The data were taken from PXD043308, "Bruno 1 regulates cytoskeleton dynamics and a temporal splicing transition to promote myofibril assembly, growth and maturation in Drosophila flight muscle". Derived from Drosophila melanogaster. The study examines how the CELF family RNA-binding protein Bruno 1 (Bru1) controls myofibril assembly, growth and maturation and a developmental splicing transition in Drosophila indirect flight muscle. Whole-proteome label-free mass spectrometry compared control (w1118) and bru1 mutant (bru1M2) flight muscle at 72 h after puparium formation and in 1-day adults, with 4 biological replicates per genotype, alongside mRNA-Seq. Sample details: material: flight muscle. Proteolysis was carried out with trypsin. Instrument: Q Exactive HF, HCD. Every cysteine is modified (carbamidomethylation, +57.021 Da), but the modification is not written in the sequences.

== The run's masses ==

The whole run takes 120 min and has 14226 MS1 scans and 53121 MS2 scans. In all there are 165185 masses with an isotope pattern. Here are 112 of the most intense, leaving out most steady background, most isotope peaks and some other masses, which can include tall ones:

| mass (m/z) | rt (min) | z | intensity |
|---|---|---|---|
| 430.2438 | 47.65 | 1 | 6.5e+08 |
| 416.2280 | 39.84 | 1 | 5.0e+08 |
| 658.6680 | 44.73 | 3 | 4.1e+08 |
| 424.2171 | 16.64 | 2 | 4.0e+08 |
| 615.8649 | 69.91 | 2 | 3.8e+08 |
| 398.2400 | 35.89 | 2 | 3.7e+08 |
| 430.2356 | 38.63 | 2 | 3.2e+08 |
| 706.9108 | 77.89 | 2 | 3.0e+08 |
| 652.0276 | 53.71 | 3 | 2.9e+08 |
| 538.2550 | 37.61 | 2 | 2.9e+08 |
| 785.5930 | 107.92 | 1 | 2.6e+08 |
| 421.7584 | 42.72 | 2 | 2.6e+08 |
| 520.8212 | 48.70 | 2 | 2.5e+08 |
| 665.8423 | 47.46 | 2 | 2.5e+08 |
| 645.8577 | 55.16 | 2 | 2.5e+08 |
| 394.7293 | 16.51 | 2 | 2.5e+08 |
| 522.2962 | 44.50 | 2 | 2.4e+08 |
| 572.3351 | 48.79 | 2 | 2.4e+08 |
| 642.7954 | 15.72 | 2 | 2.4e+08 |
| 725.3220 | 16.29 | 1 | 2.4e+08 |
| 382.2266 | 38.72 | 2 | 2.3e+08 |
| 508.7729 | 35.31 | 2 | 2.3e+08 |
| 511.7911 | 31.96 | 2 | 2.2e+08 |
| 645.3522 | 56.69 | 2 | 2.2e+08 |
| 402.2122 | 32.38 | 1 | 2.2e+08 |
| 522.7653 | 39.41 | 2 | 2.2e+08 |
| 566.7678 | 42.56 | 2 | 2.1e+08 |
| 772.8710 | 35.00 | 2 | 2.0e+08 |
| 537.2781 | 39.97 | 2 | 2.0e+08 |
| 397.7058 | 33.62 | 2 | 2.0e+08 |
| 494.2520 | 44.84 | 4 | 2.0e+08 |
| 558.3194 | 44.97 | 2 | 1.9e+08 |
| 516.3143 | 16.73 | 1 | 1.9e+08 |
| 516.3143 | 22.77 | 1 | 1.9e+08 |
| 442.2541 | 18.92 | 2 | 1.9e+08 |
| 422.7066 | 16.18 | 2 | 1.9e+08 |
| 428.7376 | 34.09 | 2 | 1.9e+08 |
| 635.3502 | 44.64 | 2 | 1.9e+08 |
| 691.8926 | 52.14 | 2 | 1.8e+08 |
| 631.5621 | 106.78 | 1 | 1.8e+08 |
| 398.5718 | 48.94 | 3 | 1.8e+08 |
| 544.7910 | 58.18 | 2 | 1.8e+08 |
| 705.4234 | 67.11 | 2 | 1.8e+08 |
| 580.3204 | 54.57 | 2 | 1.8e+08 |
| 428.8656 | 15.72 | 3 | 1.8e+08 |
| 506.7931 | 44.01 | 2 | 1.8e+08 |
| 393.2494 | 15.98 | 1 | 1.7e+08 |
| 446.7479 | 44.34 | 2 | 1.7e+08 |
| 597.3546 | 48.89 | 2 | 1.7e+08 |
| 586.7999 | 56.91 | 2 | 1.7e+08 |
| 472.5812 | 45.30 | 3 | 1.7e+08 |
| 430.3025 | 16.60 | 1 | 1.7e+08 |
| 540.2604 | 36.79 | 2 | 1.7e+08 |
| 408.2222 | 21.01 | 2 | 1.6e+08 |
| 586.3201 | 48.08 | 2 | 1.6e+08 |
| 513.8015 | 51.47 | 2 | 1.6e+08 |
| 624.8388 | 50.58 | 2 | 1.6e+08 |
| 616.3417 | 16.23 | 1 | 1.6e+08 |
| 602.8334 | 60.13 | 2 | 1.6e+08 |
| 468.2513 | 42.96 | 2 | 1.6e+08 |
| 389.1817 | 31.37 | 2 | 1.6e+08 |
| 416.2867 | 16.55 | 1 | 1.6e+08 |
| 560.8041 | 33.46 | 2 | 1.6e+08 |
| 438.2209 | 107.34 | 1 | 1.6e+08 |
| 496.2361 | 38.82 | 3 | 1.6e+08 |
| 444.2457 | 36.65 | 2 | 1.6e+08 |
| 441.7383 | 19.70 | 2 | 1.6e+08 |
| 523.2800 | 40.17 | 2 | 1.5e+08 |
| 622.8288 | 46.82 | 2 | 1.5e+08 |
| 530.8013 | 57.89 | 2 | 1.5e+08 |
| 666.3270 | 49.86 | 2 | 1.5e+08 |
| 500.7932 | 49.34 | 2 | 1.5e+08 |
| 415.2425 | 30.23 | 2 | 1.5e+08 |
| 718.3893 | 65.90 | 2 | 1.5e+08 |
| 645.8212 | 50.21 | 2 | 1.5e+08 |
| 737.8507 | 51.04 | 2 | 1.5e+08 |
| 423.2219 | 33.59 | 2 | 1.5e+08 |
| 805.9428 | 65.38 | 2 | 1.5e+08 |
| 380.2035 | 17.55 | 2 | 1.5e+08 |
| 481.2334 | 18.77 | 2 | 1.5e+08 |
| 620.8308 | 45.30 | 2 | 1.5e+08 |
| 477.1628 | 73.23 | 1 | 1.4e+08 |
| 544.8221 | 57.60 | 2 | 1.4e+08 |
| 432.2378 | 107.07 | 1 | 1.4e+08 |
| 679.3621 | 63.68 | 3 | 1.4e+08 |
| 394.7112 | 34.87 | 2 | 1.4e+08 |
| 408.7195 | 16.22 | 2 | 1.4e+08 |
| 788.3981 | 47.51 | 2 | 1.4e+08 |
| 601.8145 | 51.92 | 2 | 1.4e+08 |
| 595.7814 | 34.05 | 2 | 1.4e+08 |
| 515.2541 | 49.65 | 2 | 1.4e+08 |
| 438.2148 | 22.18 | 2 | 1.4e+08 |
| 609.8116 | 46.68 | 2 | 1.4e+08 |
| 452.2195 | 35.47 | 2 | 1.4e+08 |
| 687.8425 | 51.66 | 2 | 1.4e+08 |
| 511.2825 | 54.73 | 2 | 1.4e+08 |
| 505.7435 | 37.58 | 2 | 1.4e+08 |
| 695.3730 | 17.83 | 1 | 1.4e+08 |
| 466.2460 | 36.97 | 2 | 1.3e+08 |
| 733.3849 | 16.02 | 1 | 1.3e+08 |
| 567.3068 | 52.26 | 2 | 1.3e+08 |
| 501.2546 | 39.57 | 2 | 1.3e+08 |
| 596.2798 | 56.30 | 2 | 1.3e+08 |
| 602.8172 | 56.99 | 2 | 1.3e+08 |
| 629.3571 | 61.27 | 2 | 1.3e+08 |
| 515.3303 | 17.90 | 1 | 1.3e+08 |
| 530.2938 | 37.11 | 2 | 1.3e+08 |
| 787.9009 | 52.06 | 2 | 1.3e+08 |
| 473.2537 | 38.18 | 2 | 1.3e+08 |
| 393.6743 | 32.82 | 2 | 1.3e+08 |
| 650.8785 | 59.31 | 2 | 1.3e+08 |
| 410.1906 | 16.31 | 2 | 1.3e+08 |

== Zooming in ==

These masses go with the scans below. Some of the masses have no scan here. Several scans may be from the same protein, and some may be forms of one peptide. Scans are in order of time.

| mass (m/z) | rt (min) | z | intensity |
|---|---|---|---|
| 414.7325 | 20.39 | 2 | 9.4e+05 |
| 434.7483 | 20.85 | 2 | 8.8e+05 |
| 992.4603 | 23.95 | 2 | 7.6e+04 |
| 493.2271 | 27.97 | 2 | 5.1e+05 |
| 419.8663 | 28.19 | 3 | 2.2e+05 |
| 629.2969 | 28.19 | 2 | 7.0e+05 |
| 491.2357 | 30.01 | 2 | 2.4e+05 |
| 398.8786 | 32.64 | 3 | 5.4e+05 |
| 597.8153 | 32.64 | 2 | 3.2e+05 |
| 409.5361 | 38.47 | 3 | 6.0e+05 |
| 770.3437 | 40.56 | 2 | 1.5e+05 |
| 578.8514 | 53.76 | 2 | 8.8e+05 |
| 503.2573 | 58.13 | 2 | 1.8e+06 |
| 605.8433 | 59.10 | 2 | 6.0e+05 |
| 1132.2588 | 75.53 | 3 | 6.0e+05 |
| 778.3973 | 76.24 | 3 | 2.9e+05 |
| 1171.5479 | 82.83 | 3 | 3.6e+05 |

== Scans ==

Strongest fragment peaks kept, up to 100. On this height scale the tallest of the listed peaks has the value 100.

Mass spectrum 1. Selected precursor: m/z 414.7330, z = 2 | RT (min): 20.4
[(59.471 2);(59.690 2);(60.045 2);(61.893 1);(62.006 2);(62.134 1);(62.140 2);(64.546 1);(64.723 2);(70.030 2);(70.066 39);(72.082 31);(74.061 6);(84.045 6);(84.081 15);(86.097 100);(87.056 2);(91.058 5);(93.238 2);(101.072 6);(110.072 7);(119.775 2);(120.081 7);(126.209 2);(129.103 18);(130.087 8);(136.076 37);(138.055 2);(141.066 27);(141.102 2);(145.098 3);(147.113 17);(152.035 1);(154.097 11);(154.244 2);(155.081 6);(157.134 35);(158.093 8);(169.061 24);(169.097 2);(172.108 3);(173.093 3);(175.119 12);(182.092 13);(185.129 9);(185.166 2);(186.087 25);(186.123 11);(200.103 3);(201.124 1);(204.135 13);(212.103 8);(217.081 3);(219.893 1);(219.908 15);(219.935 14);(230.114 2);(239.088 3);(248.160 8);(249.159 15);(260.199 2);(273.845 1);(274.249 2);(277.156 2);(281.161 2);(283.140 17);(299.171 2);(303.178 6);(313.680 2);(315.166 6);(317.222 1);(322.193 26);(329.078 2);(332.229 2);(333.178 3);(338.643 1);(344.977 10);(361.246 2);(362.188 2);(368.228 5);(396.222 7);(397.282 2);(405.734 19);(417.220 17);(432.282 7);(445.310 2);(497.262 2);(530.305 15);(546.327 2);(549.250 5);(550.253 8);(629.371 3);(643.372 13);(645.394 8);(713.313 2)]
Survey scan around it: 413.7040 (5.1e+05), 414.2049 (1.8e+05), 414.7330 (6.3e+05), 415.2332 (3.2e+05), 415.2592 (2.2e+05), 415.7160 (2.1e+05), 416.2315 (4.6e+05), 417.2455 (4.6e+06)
Proposed peptide: ANPNALTK
Conf.: 0.99
Could also be: nothing close
Protein: Ankyrin (Ank, Q24241)
What each peak is:
immonium L/I 86.097
immonium P 70.066
y6 2+ 322.193
b2 186.087
b2-NH3 169.061
y1-H2O 129.103
b3 283.140
y1 147.113
immonium K-NH3 84.081
y6 643.372
y1-NH3 130.087
y2 248.160
a2 158.093
PNAL internal 396.222
y4 432.282
immonium T 74.061
NAL internal 299.171
y5 546.327
immonium N 87.056
y3 361.246
y6-NH3 2+ 313.680

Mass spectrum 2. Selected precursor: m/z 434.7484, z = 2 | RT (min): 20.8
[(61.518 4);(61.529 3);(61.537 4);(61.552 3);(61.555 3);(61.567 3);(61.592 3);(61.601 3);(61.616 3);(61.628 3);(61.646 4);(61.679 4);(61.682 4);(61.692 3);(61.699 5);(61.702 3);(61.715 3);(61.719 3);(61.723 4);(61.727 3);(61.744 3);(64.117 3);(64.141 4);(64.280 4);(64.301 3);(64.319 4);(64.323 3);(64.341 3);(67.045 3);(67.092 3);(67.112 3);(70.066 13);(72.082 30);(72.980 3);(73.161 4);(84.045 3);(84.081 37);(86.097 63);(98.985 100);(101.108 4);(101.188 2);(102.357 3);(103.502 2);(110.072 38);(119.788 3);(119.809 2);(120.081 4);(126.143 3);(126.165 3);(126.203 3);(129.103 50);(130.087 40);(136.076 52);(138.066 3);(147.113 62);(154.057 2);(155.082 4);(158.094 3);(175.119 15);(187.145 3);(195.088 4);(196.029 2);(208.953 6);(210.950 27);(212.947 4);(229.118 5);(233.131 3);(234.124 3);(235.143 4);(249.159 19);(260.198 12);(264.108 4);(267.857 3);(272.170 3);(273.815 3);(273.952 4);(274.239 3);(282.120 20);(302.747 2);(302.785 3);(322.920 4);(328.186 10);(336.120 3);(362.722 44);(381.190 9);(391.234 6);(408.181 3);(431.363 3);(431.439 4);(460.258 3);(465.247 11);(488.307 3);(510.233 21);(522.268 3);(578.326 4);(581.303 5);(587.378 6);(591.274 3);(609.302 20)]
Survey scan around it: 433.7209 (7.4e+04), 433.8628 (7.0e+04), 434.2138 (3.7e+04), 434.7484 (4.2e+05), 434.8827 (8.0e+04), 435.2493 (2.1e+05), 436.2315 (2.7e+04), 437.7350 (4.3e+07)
Proposed peptide: SGHVEVIK
Conf.: 0.99
Could also be: nothing close
Protein: Ankyrin (Ank, Q24241)
What each peak is:
immonium L/I 86.097
y1 147.113
y1-H2O 129.103
y6 2+ 362.722
y1-NH3 130.087
immonium H 110.072
immonium K-NH3 84.081
immonium V 72.082
b5 510.233
b3 282.120
b6 609.302
y2 260.198
HVEV internal 465.247
VEV internal 328.186
b4 381.190
y5 587.378
y7 2+ 391.234
a6 581.303
b3-H2O 264.108
immonium K 101.108
y4 488.307
immonium E-H2O 84.045

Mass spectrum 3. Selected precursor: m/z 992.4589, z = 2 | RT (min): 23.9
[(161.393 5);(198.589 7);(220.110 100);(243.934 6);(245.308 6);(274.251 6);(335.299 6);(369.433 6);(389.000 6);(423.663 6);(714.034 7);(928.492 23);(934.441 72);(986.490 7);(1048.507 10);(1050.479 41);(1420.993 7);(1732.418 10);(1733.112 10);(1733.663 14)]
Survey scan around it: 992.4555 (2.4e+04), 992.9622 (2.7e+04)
Proposed peptide: not identified

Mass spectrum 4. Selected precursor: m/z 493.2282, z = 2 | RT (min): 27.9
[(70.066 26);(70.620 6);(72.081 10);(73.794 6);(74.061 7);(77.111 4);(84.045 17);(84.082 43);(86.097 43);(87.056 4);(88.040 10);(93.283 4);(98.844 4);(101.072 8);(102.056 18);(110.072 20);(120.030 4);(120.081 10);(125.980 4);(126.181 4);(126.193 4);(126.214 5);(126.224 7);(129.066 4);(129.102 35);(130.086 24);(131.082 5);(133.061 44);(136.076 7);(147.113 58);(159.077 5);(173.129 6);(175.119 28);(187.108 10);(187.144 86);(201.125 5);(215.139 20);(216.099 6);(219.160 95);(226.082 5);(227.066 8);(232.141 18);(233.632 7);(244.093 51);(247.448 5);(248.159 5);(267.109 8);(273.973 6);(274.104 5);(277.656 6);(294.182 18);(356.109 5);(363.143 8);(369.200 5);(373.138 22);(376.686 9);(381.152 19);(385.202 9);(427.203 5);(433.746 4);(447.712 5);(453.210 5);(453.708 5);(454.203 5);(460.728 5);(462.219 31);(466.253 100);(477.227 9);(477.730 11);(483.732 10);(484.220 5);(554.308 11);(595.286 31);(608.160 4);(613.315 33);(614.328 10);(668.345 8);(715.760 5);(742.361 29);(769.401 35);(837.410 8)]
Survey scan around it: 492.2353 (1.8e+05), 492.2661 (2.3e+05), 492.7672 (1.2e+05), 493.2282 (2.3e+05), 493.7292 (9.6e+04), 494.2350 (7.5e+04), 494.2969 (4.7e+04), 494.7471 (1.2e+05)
Proposed peptide: DQEFPHGR
Conf.: 0.99
Could also be: nothing close
Protein: Ankyrin (Ank, Q24241)
What each peak is:
y4 466.253
b2 244.093
y5 613.315
y6 742.361
y1 175.119
immonium P 70.066
b3 373.138
immonium H 110.072
immonium E 102.056
y2 232.141
immonium E-H2O 84.045
immonium F 120.081
a1 88.040
b2-NH3 227.066
immonium Q 101.072
y4 2+ 233.632
a2 216.099
b3-NH3 356.109
precursor-H2O 2+ 484.220
y7-NH3 2+ 427.203
b2-H2O 226.082
y3 369.200

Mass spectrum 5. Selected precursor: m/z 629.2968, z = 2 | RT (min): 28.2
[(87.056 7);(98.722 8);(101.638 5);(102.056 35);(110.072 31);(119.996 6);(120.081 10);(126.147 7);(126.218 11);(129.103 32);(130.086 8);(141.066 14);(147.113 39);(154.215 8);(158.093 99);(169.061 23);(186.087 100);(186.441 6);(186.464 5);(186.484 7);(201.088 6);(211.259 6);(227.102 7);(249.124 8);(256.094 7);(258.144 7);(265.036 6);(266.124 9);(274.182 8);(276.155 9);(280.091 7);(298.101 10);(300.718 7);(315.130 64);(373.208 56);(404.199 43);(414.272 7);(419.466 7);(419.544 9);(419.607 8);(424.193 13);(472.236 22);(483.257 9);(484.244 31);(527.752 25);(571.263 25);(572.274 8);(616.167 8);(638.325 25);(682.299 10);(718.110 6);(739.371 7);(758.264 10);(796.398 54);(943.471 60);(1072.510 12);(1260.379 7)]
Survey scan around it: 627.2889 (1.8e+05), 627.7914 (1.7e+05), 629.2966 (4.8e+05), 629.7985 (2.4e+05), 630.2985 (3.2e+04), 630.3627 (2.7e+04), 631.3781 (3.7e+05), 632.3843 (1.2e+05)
Proposed peptide: NAEFGTHQPEK
Conf.: 0.99
Could also be: nothing close
Protein: Ankyrin (Ank, Q24241)
What each peak is:
b2 186.087
a2 158.093
b3 315.130
y8 943.471
y3 373.208
y7 796.398
y1 147.113
immonium E 102.056
y1-H2O 129.103
immonium H 110.072
y4-NH3 484.244
y9-H2O 2+ 527.752
y5 638.325
b2-NH3 169.061
y8 2+ 472.236
GTHQ internal 424.193
y9 1072.510
b3-NH3 298.101
immonium F 120.081
HQ internal 266.124
y4-H2O 483.257
y2 276.155
y1-NH3 130.086
y10 2+ 572.274
PE internal 227.102
y6 739.371
y2-H2O 258.144
a1 87.056
AE internal 201.088

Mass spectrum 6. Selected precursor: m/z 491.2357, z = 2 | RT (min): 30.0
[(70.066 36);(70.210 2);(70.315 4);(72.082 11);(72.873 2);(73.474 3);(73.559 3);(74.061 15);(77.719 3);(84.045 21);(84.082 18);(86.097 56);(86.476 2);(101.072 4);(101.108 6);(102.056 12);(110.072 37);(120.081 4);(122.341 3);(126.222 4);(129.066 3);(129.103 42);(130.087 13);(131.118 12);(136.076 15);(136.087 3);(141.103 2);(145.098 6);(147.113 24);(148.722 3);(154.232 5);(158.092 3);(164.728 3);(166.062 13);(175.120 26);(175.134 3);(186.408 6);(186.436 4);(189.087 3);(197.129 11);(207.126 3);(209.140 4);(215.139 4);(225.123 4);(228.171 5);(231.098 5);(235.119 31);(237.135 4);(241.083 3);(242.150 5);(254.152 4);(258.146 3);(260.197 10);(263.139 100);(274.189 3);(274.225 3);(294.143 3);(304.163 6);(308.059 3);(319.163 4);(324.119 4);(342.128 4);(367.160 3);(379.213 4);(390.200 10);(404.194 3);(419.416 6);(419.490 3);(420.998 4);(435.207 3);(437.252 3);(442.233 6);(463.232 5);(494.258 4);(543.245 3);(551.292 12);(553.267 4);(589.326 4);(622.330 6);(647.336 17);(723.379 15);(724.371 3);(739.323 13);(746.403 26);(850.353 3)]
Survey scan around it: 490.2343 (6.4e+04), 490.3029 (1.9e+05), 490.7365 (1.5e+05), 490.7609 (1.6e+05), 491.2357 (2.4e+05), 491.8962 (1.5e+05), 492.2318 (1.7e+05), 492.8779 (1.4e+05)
Proposed peptide: EETANYVR
Conf.: 0.90
Could also be: nothing close
Protein: ubiquitinyl hydrolase 1 (Otud6, Q8MRW3)
What each peak is:
y1 175.120
immonium E-H2O 84.045
immonium T 74.061
immonium Y 136.076
y6 723.379
y4 551.292
a1 102.056
immonium V 72.082
y5 622.330
a2 231.098
b3-H2O 342.128
y3 437.252
b2-H2O 241.083
y2 274.189
y1-NH3 158.092

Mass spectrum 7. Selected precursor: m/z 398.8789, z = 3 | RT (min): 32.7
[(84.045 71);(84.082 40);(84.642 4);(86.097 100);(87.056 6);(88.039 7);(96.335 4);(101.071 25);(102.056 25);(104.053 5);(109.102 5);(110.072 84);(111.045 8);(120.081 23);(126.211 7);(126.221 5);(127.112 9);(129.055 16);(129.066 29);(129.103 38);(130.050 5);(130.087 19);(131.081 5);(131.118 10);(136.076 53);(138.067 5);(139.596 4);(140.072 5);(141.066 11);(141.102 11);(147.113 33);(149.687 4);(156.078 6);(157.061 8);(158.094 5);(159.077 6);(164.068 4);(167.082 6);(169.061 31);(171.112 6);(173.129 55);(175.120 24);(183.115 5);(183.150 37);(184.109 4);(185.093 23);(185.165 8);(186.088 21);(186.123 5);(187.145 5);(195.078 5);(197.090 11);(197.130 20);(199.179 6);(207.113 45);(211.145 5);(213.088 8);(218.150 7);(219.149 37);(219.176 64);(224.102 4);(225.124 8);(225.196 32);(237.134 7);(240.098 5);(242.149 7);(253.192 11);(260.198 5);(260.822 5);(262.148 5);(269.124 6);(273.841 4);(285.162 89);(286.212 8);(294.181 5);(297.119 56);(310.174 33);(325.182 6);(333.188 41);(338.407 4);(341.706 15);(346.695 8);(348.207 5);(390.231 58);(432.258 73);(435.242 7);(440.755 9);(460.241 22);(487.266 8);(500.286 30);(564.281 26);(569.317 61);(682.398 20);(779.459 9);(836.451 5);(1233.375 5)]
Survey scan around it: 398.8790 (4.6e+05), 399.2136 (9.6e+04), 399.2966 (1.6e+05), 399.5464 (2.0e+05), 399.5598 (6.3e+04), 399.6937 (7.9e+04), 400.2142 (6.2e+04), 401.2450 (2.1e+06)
Proposed peptide: EGQTPLHVASR
Conf.: 0.99
Could also be: nothing close
Protein: Ankyrin (Ank, Q24241)
What each peak is:
immonium L/I 86.097
y5 2+ 285.162
immonium H 110.072
y4 432.258
immonium E-H2O 84.045
y5 569.317
y7 2+ 390.231
b3-H2O 297.119
y3 333.188
b2-H2O 169.061
immonium Q 101.071
a1 102.056
y1 175.120
y6 682.398
y6 2+ 341.706
y8 2+ 440.755
y7 779.459
a2 159.077
y1-NH3 158.094
PLH internal 348.207
y2 262.148

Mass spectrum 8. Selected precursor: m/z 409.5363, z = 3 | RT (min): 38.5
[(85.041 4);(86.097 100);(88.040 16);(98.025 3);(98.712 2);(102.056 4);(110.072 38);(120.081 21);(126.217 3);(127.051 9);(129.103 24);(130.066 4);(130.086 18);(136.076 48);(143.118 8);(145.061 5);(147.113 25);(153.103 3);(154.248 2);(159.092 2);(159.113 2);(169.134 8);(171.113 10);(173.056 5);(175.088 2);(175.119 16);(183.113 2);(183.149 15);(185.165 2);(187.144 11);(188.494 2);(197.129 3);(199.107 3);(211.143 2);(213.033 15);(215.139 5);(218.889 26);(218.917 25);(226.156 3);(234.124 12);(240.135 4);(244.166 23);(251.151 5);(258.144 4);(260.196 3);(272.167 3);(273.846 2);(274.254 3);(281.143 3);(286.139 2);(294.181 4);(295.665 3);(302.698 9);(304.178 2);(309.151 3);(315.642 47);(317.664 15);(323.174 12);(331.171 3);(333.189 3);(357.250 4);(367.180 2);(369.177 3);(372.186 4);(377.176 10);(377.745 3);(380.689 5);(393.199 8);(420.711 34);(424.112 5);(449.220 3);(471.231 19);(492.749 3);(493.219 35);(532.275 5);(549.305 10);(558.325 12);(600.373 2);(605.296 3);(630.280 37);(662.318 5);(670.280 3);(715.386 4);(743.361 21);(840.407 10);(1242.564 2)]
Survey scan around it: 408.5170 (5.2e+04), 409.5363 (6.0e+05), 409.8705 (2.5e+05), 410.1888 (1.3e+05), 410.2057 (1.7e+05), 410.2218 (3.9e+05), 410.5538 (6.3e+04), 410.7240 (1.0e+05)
Proposed peptide: DGLTPLHCASR
Conf.: 0.99
Could also be: nothing close
Protein: Ankyrin (Ank, Q24241)
What each peak is:
immonium L/I 86.097
y5 2+ 315.642
immonium H 110.072
y5 630.280
y4 493.219
y7 2+ 420.711
y6 743.361
y8 2+ 471.231
y1 175.119
a1 88.040
PL-CO internal 183.149
LT-CO internal 187.144
GL internal 171.113
y7 840.407
GL-CO internal 143.118
LT internal 215.139
a2 145.061
LH internal 251.151
b2 173.056
a3 258.144
y6 2+ 372.186
LT-H2O internal 197.129
y3 333.189
TP internal 199.107
b4-H2O 369.177
b3 286.139
PL internal 211.143

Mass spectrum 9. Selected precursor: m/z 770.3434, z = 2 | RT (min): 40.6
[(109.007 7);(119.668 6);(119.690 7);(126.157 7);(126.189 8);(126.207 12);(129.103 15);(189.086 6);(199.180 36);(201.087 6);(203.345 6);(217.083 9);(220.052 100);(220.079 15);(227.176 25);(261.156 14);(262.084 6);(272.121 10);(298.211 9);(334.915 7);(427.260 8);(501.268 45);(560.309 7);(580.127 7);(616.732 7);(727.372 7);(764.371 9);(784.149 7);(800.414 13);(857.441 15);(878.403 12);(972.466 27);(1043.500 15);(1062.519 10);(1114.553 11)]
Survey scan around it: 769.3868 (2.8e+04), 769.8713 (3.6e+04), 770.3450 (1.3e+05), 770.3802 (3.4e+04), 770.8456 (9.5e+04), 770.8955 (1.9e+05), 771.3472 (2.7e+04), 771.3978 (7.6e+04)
Proposed peptide: SETCAINGM[Oxidation]ALDNK
Conf.: 0.90
Could also be: nothing close
Protein: Ankyrin (Ank, Q24241)
What each peak is:
y1-H2O 129.103
y2 261.156
y8 878.403
y10 1062.519
b2 217.083
y7 764.371
y5 560.309
a2 189.086
Apparently also in the isolation window: IIAEAANGPTTPAADK [z=2] - b2 227.176, b3 298.211, y5 501.268, y8 800.414, y9 857.441

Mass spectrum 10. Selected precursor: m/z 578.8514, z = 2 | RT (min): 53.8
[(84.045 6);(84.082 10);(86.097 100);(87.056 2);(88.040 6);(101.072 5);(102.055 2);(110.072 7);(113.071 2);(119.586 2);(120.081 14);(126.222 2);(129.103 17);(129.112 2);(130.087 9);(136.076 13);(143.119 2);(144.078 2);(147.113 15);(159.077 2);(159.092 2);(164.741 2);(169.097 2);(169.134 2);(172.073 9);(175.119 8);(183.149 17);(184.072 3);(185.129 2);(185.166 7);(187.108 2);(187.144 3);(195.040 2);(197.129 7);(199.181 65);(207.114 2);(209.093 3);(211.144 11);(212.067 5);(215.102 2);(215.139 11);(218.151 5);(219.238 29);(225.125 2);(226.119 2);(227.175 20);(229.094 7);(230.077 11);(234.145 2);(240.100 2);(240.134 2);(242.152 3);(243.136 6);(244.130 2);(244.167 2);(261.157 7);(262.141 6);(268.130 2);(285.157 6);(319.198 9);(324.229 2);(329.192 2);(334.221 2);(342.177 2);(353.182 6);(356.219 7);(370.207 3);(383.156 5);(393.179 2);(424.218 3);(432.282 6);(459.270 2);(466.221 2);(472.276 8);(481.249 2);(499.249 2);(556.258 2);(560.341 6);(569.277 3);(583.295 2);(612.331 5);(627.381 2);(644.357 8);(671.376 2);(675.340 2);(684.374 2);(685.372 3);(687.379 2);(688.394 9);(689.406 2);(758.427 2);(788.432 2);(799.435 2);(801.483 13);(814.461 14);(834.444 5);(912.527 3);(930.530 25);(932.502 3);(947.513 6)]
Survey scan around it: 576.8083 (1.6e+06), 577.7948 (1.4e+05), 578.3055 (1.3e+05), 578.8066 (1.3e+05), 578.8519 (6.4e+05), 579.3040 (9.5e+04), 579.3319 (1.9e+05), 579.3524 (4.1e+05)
Proposed peptide: LIELQQITAK
Conf.: 0.99
Could also be: nothing close
Protein: ubiquitinyl hydrolase 1 (Otud6, Q8MRW3)
What each peak is:
immonium L/I 86.097
a2 199.181
y8 930.530
b2 227.175
y1-H2O 129.103
y1 147.113
y7 801.483
IT internal 215.139
immonium K-NH3 84.082
y3 319.198
y1-NH3 130.087
y6 688.394
IT-H2O internal 197.129
b3 356.219
IE internal 243.136
immonium E-H2O 84.045
y5 560.341
y4 432.282
immonium Q 101.072
y2 218.151
LQQ internal 370.207
IT-CO internal 187.144
LQ internal 242.152
y6-NH3 671.376
immonium E 102.055
ELQQ internal 499.249
IE-H2O internal 225.125

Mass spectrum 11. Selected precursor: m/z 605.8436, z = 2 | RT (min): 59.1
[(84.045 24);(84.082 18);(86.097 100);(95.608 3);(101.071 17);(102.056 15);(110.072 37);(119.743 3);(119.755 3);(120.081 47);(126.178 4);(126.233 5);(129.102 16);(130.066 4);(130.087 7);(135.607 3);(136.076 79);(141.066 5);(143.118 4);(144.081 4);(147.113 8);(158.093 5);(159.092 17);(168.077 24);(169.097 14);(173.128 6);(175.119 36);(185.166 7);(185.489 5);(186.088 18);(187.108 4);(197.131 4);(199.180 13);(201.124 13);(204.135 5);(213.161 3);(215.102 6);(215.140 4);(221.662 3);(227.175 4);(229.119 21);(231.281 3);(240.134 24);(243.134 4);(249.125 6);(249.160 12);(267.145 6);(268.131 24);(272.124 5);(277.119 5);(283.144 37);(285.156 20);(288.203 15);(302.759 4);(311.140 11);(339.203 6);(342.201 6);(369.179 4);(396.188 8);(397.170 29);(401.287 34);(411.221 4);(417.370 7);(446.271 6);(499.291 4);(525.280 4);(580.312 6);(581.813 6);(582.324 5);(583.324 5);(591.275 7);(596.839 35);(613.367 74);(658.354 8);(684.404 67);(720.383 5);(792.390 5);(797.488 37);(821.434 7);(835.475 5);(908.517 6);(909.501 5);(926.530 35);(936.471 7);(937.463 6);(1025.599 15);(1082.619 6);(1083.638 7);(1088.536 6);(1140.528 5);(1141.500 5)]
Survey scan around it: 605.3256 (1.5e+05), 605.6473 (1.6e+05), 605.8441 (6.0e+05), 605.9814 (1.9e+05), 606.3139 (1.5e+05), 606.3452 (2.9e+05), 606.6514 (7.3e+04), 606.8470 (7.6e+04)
Proposed peptide: QGVELAPDLLR
Conf.: 0.99
Could also be: nothing close
Protein: Arginase (Arg, O76895)
What each peak is:
immonium L/I 86.097
y5 613.367
y6 684.404
y7 797.488
y1 175.119
y8 926.530
precursor-H2O 2+ 596.839
y3 401.287
b4-NH3 397.170
b2-H2O 168.077
b3-NH3 268.131
immonium E-H2O 84.045
VE internal 229.119
b3 285.156
b2 186.088
a1 101.071
immonium E 102.056
y2 288.203
y9 1025.599
AP internal 169.097
LL-CO internal 199.180
VE-CO internal 201.124
b4-H2O 396.188
b3-H2O 267.145
b6-H2O 580.312
VEL internal 342.201
y10 1082.619
y8-H2O 908.517
a2 158.093
y8-NH3 909.501
b8-H2O 792.390
y4-NH3 499.291
EL internal 243.134
ELAP internal 411.221
LL internal 227.175
EL-CO internal 215.140

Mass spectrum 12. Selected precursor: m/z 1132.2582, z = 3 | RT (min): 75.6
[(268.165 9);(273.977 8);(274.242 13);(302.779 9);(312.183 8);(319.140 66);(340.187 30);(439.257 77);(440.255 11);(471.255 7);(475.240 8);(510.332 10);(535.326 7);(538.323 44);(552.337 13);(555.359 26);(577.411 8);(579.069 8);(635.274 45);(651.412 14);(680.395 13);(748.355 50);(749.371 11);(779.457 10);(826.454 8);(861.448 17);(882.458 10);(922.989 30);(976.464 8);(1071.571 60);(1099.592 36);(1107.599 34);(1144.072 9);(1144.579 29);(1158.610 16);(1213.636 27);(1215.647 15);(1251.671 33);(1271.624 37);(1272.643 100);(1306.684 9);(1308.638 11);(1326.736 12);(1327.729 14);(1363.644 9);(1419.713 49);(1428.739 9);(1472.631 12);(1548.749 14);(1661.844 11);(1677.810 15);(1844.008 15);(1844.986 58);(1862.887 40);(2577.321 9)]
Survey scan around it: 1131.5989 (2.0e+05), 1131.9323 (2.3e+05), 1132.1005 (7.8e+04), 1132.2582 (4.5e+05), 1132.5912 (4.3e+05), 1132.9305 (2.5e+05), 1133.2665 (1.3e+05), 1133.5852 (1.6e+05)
Proposed peptide: VPIEVIQAEGAPTLLGQEEFGGSPLIICYHR as its M+1 isotope
Conf.: 0.99
Could also be: nothing close
Protein: ubiquitinyl hydrolase 1 (Otud6, Q8MRW3)
What each peak is:
y11 1272.643
b4 439.257
y8 1071.571
y5 748.355
y12 1419.713
y4 635.274
b5 538.323
y16 1862.887
b11 1107.599
PIE internal 340.187
y20 2+ 13C 1144.579
y6 861.448
y9 1158.610
y10 1215.647
y14 1677.810
y13 1548.749
b6 651.412
PIEVI internal 552.337
PIEVIQ internal 680.395
b7 779.457
a5 510.332
y26 2+ 1428.739
y25-NH3 2+ 1363.644
y20 2+ 1144.072
y3 475.240
y2 312.183

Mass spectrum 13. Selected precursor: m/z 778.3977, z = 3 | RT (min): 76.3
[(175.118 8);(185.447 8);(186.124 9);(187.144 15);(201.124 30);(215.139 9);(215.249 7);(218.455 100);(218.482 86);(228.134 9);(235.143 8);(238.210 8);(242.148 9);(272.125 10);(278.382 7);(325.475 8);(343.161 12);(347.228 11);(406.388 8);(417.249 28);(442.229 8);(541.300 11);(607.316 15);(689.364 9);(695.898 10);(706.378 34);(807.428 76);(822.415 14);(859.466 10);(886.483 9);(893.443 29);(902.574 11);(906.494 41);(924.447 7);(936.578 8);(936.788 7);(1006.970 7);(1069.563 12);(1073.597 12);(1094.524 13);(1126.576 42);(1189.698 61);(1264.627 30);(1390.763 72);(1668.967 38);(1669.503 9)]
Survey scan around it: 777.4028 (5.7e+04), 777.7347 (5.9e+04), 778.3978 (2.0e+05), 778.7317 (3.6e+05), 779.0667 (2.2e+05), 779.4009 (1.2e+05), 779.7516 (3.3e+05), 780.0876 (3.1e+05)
Proposed peptide: DGNTALHIASNLGYVTVMESLK
Conf.: 0.90
Could also be: nothing close
Protein: Ankyrin (Ank, Q24241)
What each peak is:
y7 807.428
y10 1126.576
y8 906.494
y6 706.378
b13 1264.627
b9 893.443
y5 607.316
b8 822.415
b11 1094.524
y9 1069.563
y3 347.228
y6-NH3 689.364

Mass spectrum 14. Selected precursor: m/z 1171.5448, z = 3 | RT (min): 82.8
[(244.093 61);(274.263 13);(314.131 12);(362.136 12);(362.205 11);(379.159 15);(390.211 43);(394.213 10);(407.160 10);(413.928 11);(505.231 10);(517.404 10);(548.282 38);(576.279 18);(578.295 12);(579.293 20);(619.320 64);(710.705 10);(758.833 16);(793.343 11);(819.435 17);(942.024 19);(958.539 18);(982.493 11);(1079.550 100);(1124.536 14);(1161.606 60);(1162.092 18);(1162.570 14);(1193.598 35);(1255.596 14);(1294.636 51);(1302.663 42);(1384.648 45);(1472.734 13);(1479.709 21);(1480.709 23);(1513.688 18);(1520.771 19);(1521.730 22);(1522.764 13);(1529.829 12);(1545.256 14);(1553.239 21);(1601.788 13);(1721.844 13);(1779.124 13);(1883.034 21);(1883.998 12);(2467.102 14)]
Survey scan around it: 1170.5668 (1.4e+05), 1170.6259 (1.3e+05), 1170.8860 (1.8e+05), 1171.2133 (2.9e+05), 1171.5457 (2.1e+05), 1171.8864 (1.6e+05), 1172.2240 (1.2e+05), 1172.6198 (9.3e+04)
Proposed peptide: none found

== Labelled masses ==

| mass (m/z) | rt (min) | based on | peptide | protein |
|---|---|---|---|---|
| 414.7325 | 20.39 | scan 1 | ANPNALTK | Ank |
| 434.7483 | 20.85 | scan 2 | SGHVEVIK | Ank |
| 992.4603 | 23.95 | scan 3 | no label | - |
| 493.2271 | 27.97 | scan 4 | DQEFPHGR | Ank |
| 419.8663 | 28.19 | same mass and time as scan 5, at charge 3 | NAEFGTHQPEK | Ank |
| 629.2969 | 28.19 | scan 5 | NAEFGTHQPEK | Ank |
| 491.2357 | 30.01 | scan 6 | EETANYVR | Otud6 |
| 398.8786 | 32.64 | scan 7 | EGQTPLHVASR | Ank |
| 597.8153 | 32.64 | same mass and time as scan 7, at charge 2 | EGQTPLHVASR | Ank |
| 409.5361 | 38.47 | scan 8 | DGLTPLHCASR | Ank |
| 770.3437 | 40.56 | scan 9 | SETCAINGM[Oxidation]ALDNK | Ank |
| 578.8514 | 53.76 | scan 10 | LIELQQITAK | Otud6 |
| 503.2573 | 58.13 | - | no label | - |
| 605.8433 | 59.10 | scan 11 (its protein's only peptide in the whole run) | QGVELAPDLLR | Arg (rests on one peptide) |
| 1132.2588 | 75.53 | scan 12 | VPIEVIQAEGAPTLLGQEEFGGSPLIICYHR as its M+1 isotope | Otud6 |
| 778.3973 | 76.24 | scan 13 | DGNTALHIASNLGYVTVMESLK | Ank |
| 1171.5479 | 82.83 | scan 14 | no label | - |

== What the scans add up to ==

- Scans 1, 2, 4, 5, 7, 8, 9 and 13: 8 peptides of Ankyrin (Ank, Q24241). These scans cover residues 16-29, 299-317, 496-506, 784-813, 1345-1352 and 1524-1534 of its 1549 residues.
- Scans 6, 10 and 12: 3 peptides of ubiquitinyl hydrolase 1 (Otud6, Q8MRW3). These scans cover residues 157-166, 207-214 and 266-296 of its 312 residues.